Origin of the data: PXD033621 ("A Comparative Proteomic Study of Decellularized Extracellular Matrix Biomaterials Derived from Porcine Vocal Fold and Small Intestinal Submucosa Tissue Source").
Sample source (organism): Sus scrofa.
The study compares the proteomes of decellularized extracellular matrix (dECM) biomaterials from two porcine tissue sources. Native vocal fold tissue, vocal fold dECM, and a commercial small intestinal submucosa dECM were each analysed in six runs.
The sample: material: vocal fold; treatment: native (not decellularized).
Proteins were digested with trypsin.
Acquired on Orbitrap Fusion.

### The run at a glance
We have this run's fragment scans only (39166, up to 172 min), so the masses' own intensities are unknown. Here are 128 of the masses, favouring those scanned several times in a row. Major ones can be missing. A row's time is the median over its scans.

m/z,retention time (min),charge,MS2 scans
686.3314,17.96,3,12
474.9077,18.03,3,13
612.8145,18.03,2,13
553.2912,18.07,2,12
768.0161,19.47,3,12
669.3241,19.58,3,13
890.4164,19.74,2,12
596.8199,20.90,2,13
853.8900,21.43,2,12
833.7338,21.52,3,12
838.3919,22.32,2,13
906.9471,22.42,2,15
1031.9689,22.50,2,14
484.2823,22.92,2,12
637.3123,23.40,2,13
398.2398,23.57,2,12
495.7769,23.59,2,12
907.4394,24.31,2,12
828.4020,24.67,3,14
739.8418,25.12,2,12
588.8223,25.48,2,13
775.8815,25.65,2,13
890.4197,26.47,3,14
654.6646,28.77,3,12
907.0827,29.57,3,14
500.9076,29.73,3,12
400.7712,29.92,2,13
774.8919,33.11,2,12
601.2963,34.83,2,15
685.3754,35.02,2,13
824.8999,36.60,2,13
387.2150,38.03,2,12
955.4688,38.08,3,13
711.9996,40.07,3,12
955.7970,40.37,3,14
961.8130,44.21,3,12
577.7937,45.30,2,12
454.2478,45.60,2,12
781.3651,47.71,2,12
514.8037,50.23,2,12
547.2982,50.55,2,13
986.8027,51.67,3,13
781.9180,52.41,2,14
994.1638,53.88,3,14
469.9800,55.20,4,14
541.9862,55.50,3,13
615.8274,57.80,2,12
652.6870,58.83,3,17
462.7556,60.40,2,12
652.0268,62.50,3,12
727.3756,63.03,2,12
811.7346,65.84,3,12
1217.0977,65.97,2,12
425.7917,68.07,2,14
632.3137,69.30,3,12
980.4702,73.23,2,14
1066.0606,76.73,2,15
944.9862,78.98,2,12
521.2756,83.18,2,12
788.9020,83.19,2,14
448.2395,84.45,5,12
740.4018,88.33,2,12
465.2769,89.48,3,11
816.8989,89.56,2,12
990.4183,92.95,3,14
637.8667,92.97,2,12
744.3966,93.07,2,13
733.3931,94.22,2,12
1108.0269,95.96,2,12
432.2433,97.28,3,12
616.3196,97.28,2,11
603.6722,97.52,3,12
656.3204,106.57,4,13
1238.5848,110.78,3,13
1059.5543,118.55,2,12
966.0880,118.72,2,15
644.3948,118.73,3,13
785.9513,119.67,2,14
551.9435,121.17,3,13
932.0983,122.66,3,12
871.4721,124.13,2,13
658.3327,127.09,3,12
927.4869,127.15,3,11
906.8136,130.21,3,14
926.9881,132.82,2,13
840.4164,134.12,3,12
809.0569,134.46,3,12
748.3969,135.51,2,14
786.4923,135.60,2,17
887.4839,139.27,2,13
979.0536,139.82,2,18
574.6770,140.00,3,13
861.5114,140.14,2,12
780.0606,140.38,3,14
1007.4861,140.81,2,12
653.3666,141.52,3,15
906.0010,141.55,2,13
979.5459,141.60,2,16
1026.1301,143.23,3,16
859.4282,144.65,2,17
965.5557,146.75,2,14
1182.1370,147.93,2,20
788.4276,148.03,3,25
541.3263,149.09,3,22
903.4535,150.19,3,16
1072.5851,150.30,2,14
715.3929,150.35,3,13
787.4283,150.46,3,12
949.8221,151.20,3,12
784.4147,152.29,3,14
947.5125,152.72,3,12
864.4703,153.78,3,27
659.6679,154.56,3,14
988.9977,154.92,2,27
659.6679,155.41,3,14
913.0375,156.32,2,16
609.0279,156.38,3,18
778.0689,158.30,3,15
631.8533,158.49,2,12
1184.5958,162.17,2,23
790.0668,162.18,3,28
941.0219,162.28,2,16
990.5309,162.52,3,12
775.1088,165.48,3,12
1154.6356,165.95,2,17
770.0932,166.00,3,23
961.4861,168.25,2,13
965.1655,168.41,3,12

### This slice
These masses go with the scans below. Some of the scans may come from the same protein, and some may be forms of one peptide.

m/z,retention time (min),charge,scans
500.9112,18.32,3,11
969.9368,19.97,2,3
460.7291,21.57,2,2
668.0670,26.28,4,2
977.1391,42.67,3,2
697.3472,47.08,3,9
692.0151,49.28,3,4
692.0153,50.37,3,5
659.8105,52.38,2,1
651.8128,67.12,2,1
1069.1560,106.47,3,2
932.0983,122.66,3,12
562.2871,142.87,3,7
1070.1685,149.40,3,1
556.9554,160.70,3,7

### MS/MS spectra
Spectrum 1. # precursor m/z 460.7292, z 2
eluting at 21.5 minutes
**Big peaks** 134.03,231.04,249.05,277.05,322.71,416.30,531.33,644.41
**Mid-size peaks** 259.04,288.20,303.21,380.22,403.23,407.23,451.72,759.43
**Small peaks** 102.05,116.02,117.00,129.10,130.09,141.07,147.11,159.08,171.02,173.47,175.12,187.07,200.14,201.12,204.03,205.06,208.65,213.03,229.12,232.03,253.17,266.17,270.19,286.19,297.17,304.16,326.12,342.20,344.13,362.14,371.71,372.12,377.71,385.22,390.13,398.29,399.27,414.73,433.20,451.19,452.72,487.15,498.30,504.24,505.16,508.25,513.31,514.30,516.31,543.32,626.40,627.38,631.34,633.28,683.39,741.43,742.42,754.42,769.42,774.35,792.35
What each peak is:
129.10: y1-H2O+
130.09: y1-NH3+
134.03: a1+
147.11: y1+
201.12: int DI-CO
229.12: int DI
249.05: a2+
259.04: b2-H2O+
266.17: y4++
270.19: int IR
277.05: b2+
286.19: y2-NH3+
303.21: y2+
322.71: y5++
362.14: a3+
371.71: y6-NH3++
372.12: b3-H2O+
380.22: y6++
385.22: int DIR
390.13: b3+
398.29: y3-H2O+
399.27: y3-NH3+
416.30: y3+
451.72: p-H2O++
487.15: b4-H2O+
498.30: int IDIR
505.16: b4+
513.31: y4-H2O+
514.30: y4-NH3+
531.33: y4+
626.40: y5-H2O+
627.38: y5-NH3+
644.41: y5+
741.43: y6-H2O+
759.43: y6+
774.35: b6+
First choice: C[+58.0055]DIDIRK, probability 99%
From: Actin, alpha skeletal muscle (ACTA1, P68137)
Likely interfering peptide: LQHELEEAEER/3 at m/z 461.56, with y1+ 175.12, y2+ 304.16, y3+ 433.20, y4+ 504.24, b4+ 508.25, y5+ 633.28

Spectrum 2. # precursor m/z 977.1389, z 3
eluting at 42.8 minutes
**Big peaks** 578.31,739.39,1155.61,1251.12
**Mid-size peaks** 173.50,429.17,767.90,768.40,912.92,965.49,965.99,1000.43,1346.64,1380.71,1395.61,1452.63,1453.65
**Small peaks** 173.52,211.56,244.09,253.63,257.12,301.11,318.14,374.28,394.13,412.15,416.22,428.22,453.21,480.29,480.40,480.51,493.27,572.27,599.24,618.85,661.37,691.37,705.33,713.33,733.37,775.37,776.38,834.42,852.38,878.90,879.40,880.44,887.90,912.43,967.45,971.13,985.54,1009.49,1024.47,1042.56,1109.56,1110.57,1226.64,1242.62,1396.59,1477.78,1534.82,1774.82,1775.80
What each peak is:
244.09: b3+
257.12: int AGQ
301.11: b4+
412.15: b5-NH3+
428.22: int P[+15.9949]GEK
429.17: b5+
453.21: int P[+15.9949]GPQG
493.27: y11++
572.27: int P[+15.9949]GEKGS
578.31: y13++
599.24: b7+
661.37: y7+
739.39: y17++
767.90: y18++
768.40: y18++ iso1
852.38: b19++
878.90: b20-H2O++
879.40: b20-NH3++
887.90: b20++
965.49: y22++
965.99: y22++ iso1
971.13: p-H2O+++
985.54: y11+
1000.43: b11+
1042.56: y12+
1155.61: y13+
1226.64: y14+
1242.62: y28-NH3++
1251.12: y28++
1380.71: y16+
1395.61: b15+
1452.63: b16+
1453.65: b16+ iso1
1477.78: y17+
1774.82: b20+
First choice: GDAGQP[+15.9949]GEKGSP[+15.9949]GPQGPPGAP[+15.9949]GPGGISGITGAR, probability 30%
From: Collagen type III alpha 1 chain (COL3A1, A0A8D2BLC3), if the peptide is right

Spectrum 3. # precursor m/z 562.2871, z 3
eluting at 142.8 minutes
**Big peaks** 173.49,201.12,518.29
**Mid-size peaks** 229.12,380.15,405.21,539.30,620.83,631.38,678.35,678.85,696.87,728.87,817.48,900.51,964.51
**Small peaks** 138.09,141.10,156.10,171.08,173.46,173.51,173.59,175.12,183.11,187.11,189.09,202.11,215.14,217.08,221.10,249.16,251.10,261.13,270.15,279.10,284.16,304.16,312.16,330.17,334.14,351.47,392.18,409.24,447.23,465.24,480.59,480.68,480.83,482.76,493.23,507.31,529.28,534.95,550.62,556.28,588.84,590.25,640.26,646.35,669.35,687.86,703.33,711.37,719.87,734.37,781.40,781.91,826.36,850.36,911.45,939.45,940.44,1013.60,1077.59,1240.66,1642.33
What each peak is:
175.12: y1+
189.09: int TD-CO
201.12: a2+
215.14: int LT
217.08: int TD
229.12: b2+
251.10: int DY-CO
261.13: int LM[+15.9949]
279.10: int DY
304.16: y2+
312.16: b3-H2O+
330.17: b3+
334.14: int M[+15.9949]K[+58.0055]
380.15: int TDY
392.18: int DYL
405.21: y3+
409.24: y6++
447.23: int LM[+15.9949]K[+58.0055]
482.76: y7++
493.23: int LTDY
507.31: y8-CH4SO++
518.29: y4+
539.30: y8++
556.28: p-H2O+++
588.84: y9-CH4SO++
590.25: b5-H2O+
620.83: y9++
631.38: y5+
646.35: y10-CH4SO++
669.35: y10-H2O++
678.35: y10++
678.85: y10++ iso1
696.87: y11-CH4SO++
703.33: b6-H2O+
719.87: y11-H2O++
728.87: y11++
817.48: y6+
850.36: b7-H2O+
900.51: y7-CH4SO+
964.51: y7+
1013.60: y8-CH4SO+
1077.59: y8+
1240.66: y9+
First choice: DLTDYLM[+15.9949]K[+58.0055]ILTER, probability 75%
From: Actin, alpha skeletal muscle (ACTA1, P68137) (or a close relative), if the peptide is right

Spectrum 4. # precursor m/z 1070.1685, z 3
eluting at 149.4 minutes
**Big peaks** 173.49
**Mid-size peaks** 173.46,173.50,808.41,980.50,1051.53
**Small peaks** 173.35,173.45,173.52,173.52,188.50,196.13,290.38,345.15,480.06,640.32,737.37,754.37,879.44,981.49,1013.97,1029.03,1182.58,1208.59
What each peak is:
640.32: b10++
737.37: y7+
754.37: b12++
808.41: y8+
879.44: y9+
980.50: y10+
1013.97: b16++
1051.53: y11+
1182.58: y12+
1208.59: b9+
First choice: DIK[+58.0055]EKLC[+58.0055]YVALDFENEMATAASSSSLEK, probability 20% or DIKEK[+58.0055]LC[+58.0055]YVALDFENEMATAASSSSLEK, probability 20%
Same sequence; the site is what is uncertain.
From: Actin, alpha skeletal muscle (ACTA1, P68137), if the peptide is right

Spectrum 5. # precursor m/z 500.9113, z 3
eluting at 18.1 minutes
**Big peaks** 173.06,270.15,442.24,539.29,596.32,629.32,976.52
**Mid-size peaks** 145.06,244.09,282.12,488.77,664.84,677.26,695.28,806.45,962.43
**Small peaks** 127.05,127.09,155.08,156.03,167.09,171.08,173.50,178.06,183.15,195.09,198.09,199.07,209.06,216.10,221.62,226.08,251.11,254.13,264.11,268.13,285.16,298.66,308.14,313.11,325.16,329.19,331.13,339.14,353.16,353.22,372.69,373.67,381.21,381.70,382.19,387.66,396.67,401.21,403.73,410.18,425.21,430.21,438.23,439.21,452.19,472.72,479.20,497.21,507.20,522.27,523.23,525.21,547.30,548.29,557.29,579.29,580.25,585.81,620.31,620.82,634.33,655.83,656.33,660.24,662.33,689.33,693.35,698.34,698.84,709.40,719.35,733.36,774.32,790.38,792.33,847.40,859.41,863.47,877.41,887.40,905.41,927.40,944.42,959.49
What each peak is:
127.09: int GP-CO
145.06: a2+
155.08: int GP
167.09: int GH-CO
171.08: int P[+15.9949]G
173.06: b2+
195.09: int GH
216.10: a3+
221.62: y4++
226.08: b3-H2O+
244.09: b3+
251.11: int HP[+15.9949]
264.11: int SGH-H2O
268.13: int P[+15.9949]GP
270.15: y5++
282.12: int SGH
298.66: y6++
308.14: int GHP[+15.9949]
313.11: b4-H2O+
329.19: y3+
331.13: b4+
353.16: int ASGH
381.21: int P[+15.9949]GPI
387.66: b9-H2O++
396.67: b9++
403.73: y8++
425.21: y4-NH3+
438.23: int P[+15.9949]GPIG
442.24: y4+
472.72: b11-H2O++
488.77: y10++
497.21: a6+
507.20: b6-H2O+
522.27: y5-NH3+
525.21: b6+
539.29: y5+
557.29: y11++
579.29: y6-NH3+
585.81: y12++
596.32: y6+
629.32: y13++
655.83: y14-H2O++
656.33: y14-H2O++ iso1
664.84: y14++
677.26: b8-H2O+
693.35: y15++
695.28: b8+
709.40: y7+
774.32: b9-H2O+
792.33: b9+
806.45: y8+
863.47: y9+
877.41: a10+
887.40: b10-H2O+
905.41: b10+
944.42: b11-H2O+
959.49: y10-NH3+
962.43: b11+
976.52: y10+
First choice: DGASGHP[+15.9949]GPIGPP[+15.9949]GPR, probability 90%
From: Collagen type III alpha 1 chain (COL3A1, A0A8D2BLC3)

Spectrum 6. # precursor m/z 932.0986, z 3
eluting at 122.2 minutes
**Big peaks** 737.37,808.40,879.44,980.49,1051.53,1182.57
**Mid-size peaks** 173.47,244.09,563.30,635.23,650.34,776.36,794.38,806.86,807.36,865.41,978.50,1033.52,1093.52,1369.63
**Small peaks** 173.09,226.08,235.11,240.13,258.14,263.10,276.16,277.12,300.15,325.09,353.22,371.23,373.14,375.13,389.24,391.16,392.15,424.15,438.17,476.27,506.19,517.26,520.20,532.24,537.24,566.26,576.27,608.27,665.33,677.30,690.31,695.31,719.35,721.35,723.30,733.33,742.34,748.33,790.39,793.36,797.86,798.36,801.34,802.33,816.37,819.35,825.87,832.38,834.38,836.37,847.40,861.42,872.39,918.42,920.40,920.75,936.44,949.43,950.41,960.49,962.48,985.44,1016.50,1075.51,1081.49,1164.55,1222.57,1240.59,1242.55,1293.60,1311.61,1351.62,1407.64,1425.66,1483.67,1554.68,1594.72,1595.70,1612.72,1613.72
What each peak is:
173.09: int AT
226.08: int EN-H2O
235.11: int DF-CO
240.13: b2-H2O+
244.09: int EN
258.14: b2+
263.10: int DF
276.16: y2+
277.12: int FE
300.15: int ALD
325.09: int C[+58.0055]Y
353.22: b3-H2O+
371.23: b3+
373.14: int ENE
375.13: int NEM
389.24: y3+
391.16: int FEN
392.15: int DFE
424.15: int C[+58.0055]YV
438.17: int LC[+58.0055]Y
476.27: y4+
506.19: int DFEN
517.26: y11-H2O++
520.20: int FENE
532.24: b4+
537.24: int LC[+58.0055]YV
563.30: y5+
566.26: int KLC[+58.0055]Y
650.34: y6+
677.30: b5-H2O+
695.31: b5+
719.35: y7-H2O+
733.33: b12-H2O++
737.37: y7+
742.34: b12++
776.36: b6-H2O+
790.39: y8-H2O+
794.38: b6+
797.86: b13-H2O++
798.36: b13-H2O++ iso1
806.86: b13++
807.36: b13++ iso1
808.40: y8+
847.40: b7-H2O+
865.41: b7+
872.39: b14++
879.44: y9+
949.43: b16-H2O++
960.49: b8-H2O+
962.48: y10-H2O+
978.50: b8+
980.49: y10+
985.44: b17-NH3++
1033.52: y11-H2O+
1051.53: y11+
1075.51: b9-H2O+
1093.52: b9+
1164.55: y12-H2O+
1182.57: y12+
1222.57: b10-H2O+
1240.59: b10+
1293.60: y13-H2O+
1311.61: y13+
1351.62: b11-H2O+
1369.63: b11+
1407.64: y14-H2O+
1425.66: y14+
1483.67: b12+
1594.72: b13-H2O+
1595.70: b13-NH3+
1612.72: b13+
1613.72: b13+ iso1
First choice: EKLC[+58.0055]YVALDFENEMATAASSSSLEK, probability 99%
From: Actin, alpha skeletal muscle (ACTA1, P68137)

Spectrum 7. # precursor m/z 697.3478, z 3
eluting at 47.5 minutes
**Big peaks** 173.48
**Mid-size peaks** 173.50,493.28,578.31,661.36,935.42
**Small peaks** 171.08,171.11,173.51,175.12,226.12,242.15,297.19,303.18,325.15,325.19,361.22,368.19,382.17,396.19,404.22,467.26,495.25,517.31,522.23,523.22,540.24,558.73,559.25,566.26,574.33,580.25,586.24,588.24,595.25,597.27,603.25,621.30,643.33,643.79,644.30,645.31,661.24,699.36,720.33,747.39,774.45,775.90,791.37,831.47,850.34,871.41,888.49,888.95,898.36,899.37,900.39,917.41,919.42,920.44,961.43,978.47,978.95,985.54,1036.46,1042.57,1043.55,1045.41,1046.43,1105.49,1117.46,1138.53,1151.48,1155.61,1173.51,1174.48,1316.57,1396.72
What each peak is:
175.12: y1+
303.18: y3+
325.15: int GPP[+15.9949]G
325.19: int PGGI
382.17: int P[+15.9949]GPGG
396.19: int P[+15.9949]GPQ
404.22: y4+
493.28: y11++
517.31: y5+
522.23: b6-H2O+
523.22: b6-NH3+
540.24: b6+
574.33: y6+
578.31: y13++
597.27: b7+
661.36: y7+
747.39: y17++
774.45: y8+
775.90: y18++
831.47: y9+
888.49: y10+
917.41: b11-H2O+
935.42: b11+
985.54: y11+
1042.57: y12+
1105.49: b13+
1155.61: y13+
1316.57: b16+
1396.72: y16+
First choice: GSP[+15.9949]GPQGPP[+15.9949]GAP[+15.9949]GPGGISGITGAR, probability 60%
From: Collagen type III alpha 1 chain (COL3A1, A0A8D2BLC3), if the peptide is right

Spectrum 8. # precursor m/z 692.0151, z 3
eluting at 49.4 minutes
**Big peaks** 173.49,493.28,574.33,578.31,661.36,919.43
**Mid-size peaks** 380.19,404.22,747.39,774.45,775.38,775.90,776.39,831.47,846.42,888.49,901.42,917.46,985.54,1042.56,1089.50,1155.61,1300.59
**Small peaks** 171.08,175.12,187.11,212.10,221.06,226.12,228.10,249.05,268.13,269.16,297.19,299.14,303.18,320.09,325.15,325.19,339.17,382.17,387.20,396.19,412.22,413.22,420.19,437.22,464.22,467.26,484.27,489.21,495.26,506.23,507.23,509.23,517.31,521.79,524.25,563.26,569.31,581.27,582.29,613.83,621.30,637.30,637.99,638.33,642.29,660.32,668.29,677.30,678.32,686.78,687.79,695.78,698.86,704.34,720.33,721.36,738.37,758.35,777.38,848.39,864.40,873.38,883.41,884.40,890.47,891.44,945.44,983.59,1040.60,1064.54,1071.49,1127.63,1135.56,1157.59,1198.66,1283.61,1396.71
What each peak is:
171.08: int P[+15.9949]G
175.12: y1+
212.10: int GPG
226.12: int PQ
268.13: int GPP[+15.9949]
299.14: b4+
303.18: y3+
325.15: int GPP[+15.9949]G
325.19: int PGGI
339.17: int SPGP
380.19: int PGPQ
382.17: int P[+15.9949]GPGG
387.20: y4-NH3+
396.19: b5+
404.22: y4+
412.22: int PGGIS
437.22: int PGPQG
484.27: y11-H2O++
493.28: y11++
495.26: int P[+15.9949]GPGGI
506.23: b6-H2O+
509.23: int PP[+15.9949]GAP[+15.9949]G
517.31: y5+
521.79: y12++
524.25: b6+
563.26: b7-H2O+
569.31: y13-H2O++
574.33: y6+
578.31: y13++
581.27: b7+
613.83: y14++
660.32: b8-H2O+
661.36: y7+
678.32: b8+
698.86: y16++
747.39: y17++
774.45: y8+
775.90: y18++
831.47: y9+
848.39: b10+
888.49: y10+
891.44: a11+
901.42: b11-H2O+
919.43: b11+
985.54: y11+
1042.56: y12+
1071.49: b13-H2O+
1089.50: b13+
1155.61: y13+
1300.59: b16+
1396.71: y16+
First choice: GSPGPQGPP[+15.9949]GAP[+15.9949]GPGGISGITGAR, probability 70%
From: Collagen type III alpha 1 chain (COL3A1, A0A8D2BLC3), if the peptide is right

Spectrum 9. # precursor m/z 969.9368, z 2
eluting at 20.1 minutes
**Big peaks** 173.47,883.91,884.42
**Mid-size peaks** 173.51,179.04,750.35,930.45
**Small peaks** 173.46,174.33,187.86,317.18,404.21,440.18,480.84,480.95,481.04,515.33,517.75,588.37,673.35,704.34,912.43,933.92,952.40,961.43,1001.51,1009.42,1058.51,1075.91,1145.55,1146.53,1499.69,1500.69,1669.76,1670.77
What each peak is:
317.18: y3+
404.21: y4+
440.18: b5+
673.35: y7+
750.35: y17++
883.91: y20++
884.42: y20++ iso1
912.43: y21++
930.45: y10+
961.43: p-NH3++
1009.42: b12+
1058.51: y12+
1145.55: y13+
1499.69: y17+
1500.69: y17+ iso1
1669.76: y19+
1670.77: y19+ iso1
First choice: DGPP[+15.9949]GPP[+15.9949]GSSGAP[+15.9949]GSP[+15.9949]GVSGP[+15.9949]K, probability 70%
From: Collagen type III alpha 1 chain (COL3A1, A0A8D2BLC3), if the peptide is right

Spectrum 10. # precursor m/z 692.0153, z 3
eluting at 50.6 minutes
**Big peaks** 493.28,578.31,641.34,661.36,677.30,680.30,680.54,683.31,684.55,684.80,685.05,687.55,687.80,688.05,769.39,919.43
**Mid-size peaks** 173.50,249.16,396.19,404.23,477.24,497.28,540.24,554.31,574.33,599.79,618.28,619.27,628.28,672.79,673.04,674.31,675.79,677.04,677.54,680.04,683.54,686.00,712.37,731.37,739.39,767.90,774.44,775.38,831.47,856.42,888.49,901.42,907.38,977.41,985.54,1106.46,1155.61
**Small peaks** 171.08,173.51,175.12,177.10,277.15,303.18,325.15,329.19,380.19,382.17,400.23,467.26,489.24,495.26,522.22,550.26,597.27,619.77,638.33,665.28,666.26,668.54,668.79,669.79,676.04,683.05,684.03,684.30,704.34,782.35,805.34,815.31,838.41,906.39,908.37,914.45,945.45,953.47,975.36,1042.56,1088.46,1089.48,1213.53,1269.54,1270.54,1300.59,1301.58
What each peak is:
175.12: y1+
303.18: y3+
325.15: int P[+15.9949]GPG
380.19: int PQGP
382.17: int P[+15.9949]GPGG
396.19: int P[+15.9949]GPQ
404.23: y4+
477.24: int PQGPP
493.28: y11++
495.26: int P[+15.9949]GPGGI
522.22: b6-H2O+
540.24: b6+
550.26: int P[+15.9949]GPQGP
574.33: y6+
578.31: y13++
597.27: b7+
661.36: y7+
677.30: b8-NH3+
686.00: p-H2O+++
739.39: y17++
767.90: y18++
774.44: y8+
831.47: y9+
888.49: y10+
901.42: b11-H2O+
919.43: b11+
985.54: y11+
1042.56: y12+
1089.48: b13+
1155.61: y13+
1300.59: b16+
First choice: GSP[+15.9949]GPQGPPGAP[+15.9949]GPGGISGITGAR, probability 65%
From: Collagen type III alpha 1 chain (COL3A1, A0A8D2BLC3), if the peptide is right

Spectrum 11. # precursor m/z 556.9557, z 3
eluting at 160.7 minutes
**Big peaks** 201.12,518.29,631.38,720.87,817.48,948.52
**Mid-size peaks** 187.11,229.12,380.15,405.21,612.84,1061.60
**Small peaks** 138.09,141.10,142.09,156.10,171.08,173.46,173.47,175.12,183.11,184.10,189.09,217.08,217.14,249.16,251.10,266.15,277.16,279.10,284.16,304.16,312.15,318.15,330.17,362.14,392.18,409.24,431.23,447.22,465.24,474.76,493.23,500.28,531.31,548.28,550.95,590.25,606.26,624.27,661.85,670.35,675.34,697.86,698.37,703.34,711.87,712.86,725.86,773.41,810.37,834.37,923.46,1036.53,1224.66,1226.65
What each peak is:
175.12: y1+
189.09: int TD-CO
201.12: a2+
217.08: int TD
229.12: b2+
249.16: int YL-CO
251.10: int DY-CO
277.16: int YL
279.10: int DY
304.16: y2+
312.15: b3-H2O+
318.15: int MK[+58.0055]
330.17: b3+
362.14: int TDY-H2O
380.15: int TDY
392.18: int DYL
405.21: y3+
409.24: y6++
431.23: int LMK[+58.0055]
474.76: y7++
493.23: int LTDY
500.28: y4-H2O+
518.29: y4+
531.31: y8++
550.95: p-H2O+++
590.25: b5-H2O+
612.84: y9++
631.38: y5+
670.35: y10++
703.34: b6-H2O+
711.87: y11-H2O++
720.87: y11++
817.48: y6+
834.37: b7-H2O+
948.52: y7+
1061.60: y8+
1224.66: y9+
First choice: DLTDYLMK[+58.0055]ILTER, probability 75%
From: Actin, alpha skeletal muscle (ACTA1, P68137) (or a close relative), if the peptide is right

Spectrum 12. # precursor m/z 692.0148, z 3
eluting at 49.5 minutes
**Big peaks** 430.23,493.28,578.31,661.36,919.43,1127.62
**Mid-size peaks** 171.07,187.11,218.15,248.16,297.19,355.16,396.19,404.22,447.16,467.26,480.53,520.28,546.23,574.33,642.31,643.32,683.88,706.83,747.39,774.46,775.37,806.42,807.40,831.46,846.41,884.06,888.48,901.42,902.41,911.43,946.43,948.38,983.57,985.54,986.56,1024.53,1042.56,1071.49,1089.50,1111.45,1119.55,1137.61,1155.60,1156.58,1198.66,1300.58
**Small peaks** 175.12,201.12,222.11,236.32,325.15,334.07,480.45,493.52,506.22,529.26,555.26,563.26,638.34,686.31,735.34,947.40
What each peak is:
171.07: int P[+15.9949]G
175.12: y1+
201.12: int IS
325.15: int GPP[+15.9949]G
355.16: int P[+15.9949]GAP[+15.9949]
396.19: b5+
404.22: y4+
493.28: y11++
563.26: b7-H2O+
574.33: y6+
578.31: y13++
661.36: y7+
747.39: y17++
774.46: y8+
831.46: y9+
888.48: y10+
901.42: b11-H2O+
902.41: b11-NH3+
919.43: b11+
985.54: y11+
1042.56: y12+
1071.49: b13-H2O+
1089.50: b13+
1137.61: y13-H2O+
1155.60: y13+
1300.58: b16+
First choice: GSPGPQGPP[+15.9949]GAP[+15.9949]GPGGISGITGAR, probability 70%
From: Collagen type III alpha 1 chain (COL3A1, A0A8D2BLC3), if the peptide is right

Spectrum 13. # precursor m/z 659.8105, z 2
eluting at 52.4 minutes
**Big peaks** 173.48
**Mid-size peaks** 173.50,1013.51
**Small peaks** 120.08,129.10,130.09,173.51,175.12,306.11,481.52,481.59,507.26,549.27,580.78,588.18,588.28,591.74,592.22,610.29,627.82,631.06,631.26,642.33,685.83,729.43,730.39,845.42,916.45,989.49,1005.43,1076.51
What each peak is:
175.12: y1+
306.11: b3+
507.26: y9++
580.78: y10++
627.82: p-CH4SO++
642.33: y5-NH3+
730.39: y6+
845.42: y7+
916.45: y8+
1013.51: y9+
First choice: SAM[+15.9949]PADAPLC[+58.0055]LR, probability 99%
From: Fibromodulin (FMOD, A0A8D1W6S0)

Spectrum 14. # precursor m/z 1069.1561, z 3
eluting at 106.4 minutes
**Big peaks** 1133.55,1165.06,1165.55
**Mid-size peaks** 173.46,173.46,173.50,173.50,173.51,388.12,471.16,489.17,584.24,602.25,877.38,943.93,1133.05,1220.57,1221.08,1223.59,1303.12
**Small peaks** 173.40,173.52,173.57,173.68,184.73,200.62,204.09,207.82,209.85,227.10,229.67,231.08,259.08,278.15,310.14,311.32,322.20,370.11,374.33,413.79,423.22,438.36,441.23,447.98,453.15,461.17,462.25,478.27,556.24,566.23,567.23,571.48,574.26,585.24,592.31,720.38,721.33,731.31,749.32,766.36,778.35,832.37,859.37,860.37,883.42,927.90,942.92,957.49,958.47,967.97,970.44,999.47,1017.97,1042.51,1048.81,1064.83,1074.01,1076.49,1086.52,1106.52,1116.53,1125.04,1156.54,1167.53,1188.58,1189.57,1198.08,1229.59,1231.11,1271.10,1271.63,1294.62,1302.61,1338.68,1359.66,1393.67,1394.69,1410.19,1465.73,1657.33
What each peak is:
231.08: a2+
259.08: b2+
278.15: y2+
370.11: b3-H2O+
388.12: b3+
441.23: int PETL
461.17: a4+
471.16: b4-H2O+
478.27: y4+
489.17: b4+
574.26: a5+
584.24: b5-H2O+
592.31: y5+
602.25: b5+
721.33: a6+
731.31: b6-H2O+
749.32: b6+
859.37: b7-H2O+
877.38: b7+
942.92: y17++
957.49: y8+
999.47: y18++
1086.52: y9+
1116.53: y20++
1133.05: y21-CH4SO++
1156.54: y21-NH3++
1165.06: y21++
1220.57: y22-NH3++
1221.08: y22-NH3++ iso1
1223.59: y10+
1302.61: y23++
1393.67: y12+
First choice: C[+58.0055]PETLFQPSFIGM[+15.9949]ESAGIHETTYNSIMK, probability 99%
From: Actin, alpha skeletal muscle (ACTA1, P68137)

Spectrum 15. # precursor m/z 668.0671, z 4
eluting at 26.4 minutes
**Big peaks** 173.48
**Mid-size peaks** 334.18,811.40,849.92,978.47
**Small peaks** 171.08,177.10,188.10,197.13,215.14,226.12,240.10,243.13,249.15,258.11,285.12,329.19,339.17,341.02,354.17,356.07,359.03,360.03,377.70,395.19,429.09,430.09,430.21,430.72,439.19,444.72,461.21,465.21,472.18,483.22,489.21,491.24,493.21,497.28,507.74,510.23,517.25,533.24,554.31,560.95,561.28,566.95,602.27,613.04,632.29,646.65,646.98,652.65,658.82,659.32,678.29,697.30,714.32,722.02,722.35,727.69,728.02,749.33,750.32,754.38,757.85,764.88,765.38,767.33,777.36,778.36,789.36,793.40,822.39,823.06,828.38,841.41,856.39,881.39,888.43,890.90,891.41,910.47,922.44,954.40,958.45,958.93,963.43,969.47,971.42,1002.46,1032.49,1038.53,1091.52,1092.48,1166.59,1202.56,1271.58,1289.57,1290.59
What each peak is:
177.10: a2+
226.12: int PGA
240.10: int P[+15.9949]GS-H2O
249.15: y5++
258.11: int P[+15.9949]GS
285.12: int P[+15.9949]GN
329.19: y3+
334.18: y7++
339.17: int PGAP[+15.9949]
377.70: y8++
439.19: int P[+15.9949]GNPG
461.21: a5+
472.18: b5-NH3+
483.22: int PGAP[+15.9949]GS
489.21: b5+
497.28: y5+
510.23: int P[+15.9949]GNPGA
533.24: int P[+15.9949]GPAGH
554.31: y6+
566.95: y19+++
652.65: y22+++
697.30: b8-NH3+
714.32: b8+
727.69: y25+++
728.02: y25+++ iso1
754.38: y8+
764.88: y17++
765.38: y17++ iso1
793.40: y18++
811.40: y9+
822.39: y28+++
841.41: y19-NH3++
849.92: y19++
910.47: y10+
954.40: b11-NH3+
958.45: b22++
969.47: y22-H2O++
971.42: b11+
978.47: y22++
1038.53: y12+
1166.59: y13+
First choice: GFP[+15.9949]GNPGAP[+15.9949]GSP[+15.9949]GPAGHQGAVGSP[+15.9949]GPAGPR, probability 70%
From: Collagen type III alpha 1 chain (COL3A1, A0A8D2BLC3), if the peptide is right

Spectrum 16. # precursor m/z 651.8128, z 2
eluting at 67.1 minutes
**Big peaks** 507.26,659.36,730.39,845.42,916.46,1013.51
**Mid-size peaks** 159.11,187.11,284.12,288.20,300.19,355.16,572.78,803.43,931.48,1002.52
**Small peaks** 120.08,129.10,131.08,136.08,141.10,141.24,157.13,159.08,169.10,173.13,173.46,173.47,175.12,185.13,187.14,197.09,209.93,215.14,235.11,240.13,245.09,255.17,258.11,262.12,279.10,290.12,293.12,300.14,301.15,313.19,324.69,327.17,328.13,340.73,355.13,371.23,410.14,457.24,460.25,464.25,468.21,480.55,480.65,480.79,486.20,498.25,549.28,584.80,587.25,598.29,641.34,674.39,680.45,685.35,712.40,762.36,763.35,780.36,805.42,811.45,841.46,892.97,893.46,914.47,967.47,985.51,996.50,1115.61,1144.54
Relative to scan 13, this peptide measures about 16.00 Da lighter. The peaks in common include that scan's y1+, y6+, y7+, y8+, y9+ and y9++. Shifted by that mass, divided by the ion's charge: that scan's b3+ to 290.12, y10++ to 572.78.
What each peak is:
131.08: a2+
141.10: int PA-CO
159.08: b2+
169.10: int PA
175.12: y1+
258.11: int ADA
284.12: int PAD
288.20: y2+
290.12: b3+
300.14: int AMP
355.16: int PADA
498.25: y9-H2O++
507.26: y9++
572.78: y10++
659.36: y5+
730.39: y6+
845.42: y7+
916.46: y8+
1013.51: y9+
First choice: SAMPADAPLC[+58.0055]LR, probability 99%
From: Fibromodulin (FMOD, A0A8D1W6S0)
Likely interfering peptide: SVLAQETLGDLR/2 at m/z 651.36, with b2+ 187.11, b3+ 300.19, b4+ 371.23, y4+ 460.25, y6+ 674.39, y7+ 803.43, y8+ 931.48, y9+ 1002.52, y10+ 1115.61

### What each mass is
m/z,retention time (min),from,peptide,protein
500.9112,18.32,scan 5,DGASGHP[+15.9949]GPIGPP[+15.9949]GPR,COL3A1
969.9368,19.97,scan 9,DGPP[+15.9949]GPP[+15.9949]GSSGAP[+15.9949]GSP[+15.9949]GVSGP[+15.9949]K (uncertain),"COL3A1, if the peptide is right"
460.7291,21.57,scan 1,C[+58.0055]DIDIRK,ACTA1
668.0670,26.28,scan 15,GFP[+15.9949]GNPGAP[+15.9949]GSP[+15.9949]GPAGHQGAVGSP[+15.9949]GPAGPR (uncertain),"COL3A1, if the peptide is right"
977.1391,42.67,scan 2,GDAGQP[+15.9949]GEKGSP[+15.9949]GPQGPPGAP[+15.9949]GPGGISGITGAR (only a guess),"COL3A1, if the peptide is right"
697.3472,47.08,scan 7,GSP[+15.9949]GPQGPP[+15.9949]GAP[+15.9949]GPGGISGITGAR (uncertain),"COL3A1, if the peptide is right"
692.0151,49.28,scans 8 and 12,GSPGPQGPP[+15.9949]GAP[+15.9949]GPGGISGITGAR (uncertain),"COL3A1, if the peptide is right"
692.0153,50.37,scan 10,GSP[+15.9949]GPQGPPGAP[+15.9949]GPGGISGITGAR (uncertain),"COL3A1, if the peptide is right"
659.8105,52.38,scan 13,SAM[+15.9949]PADAPLC[+58.0055]LR,FMOD
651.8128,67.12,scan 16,SAMPADAPLC[+58.0055]LR,FMOD
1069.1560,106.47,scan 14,C[+58.0055]PETLFQPSFIGM[+15.9949]ESAGIHETTYNSIMK,ACTA1
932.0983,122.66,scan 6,EKLC[+58.0055]YVALDFENEMATAASSSSLEK,ACTA1
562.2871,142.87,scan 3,DLTDYLM[+15.9949]K[+58.0055]ILTER (uncertain),"ACTA1 (or a close relative), if the peptide is right"
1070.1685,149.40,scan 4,DIK[+58.0055]EKLC[+58.0055]YVALDFENEMATAASSSSLEK (only a guess),"ACTA1, if the peptide is right"
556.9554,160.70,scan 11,DLTDYLMK[+58.0055]ILTER (uncertain),"ACTA1 (or a close relative), if the peptide is right"

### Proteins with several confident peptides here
- Scans 1, 6 and 14: 3 peptides of Actin, alpha skeletal muscle (ACTA1, P68137). These scans cover residues 216-240 and 259-293 of its 377 residues. Scans 3, 4 and 11 may belong here too.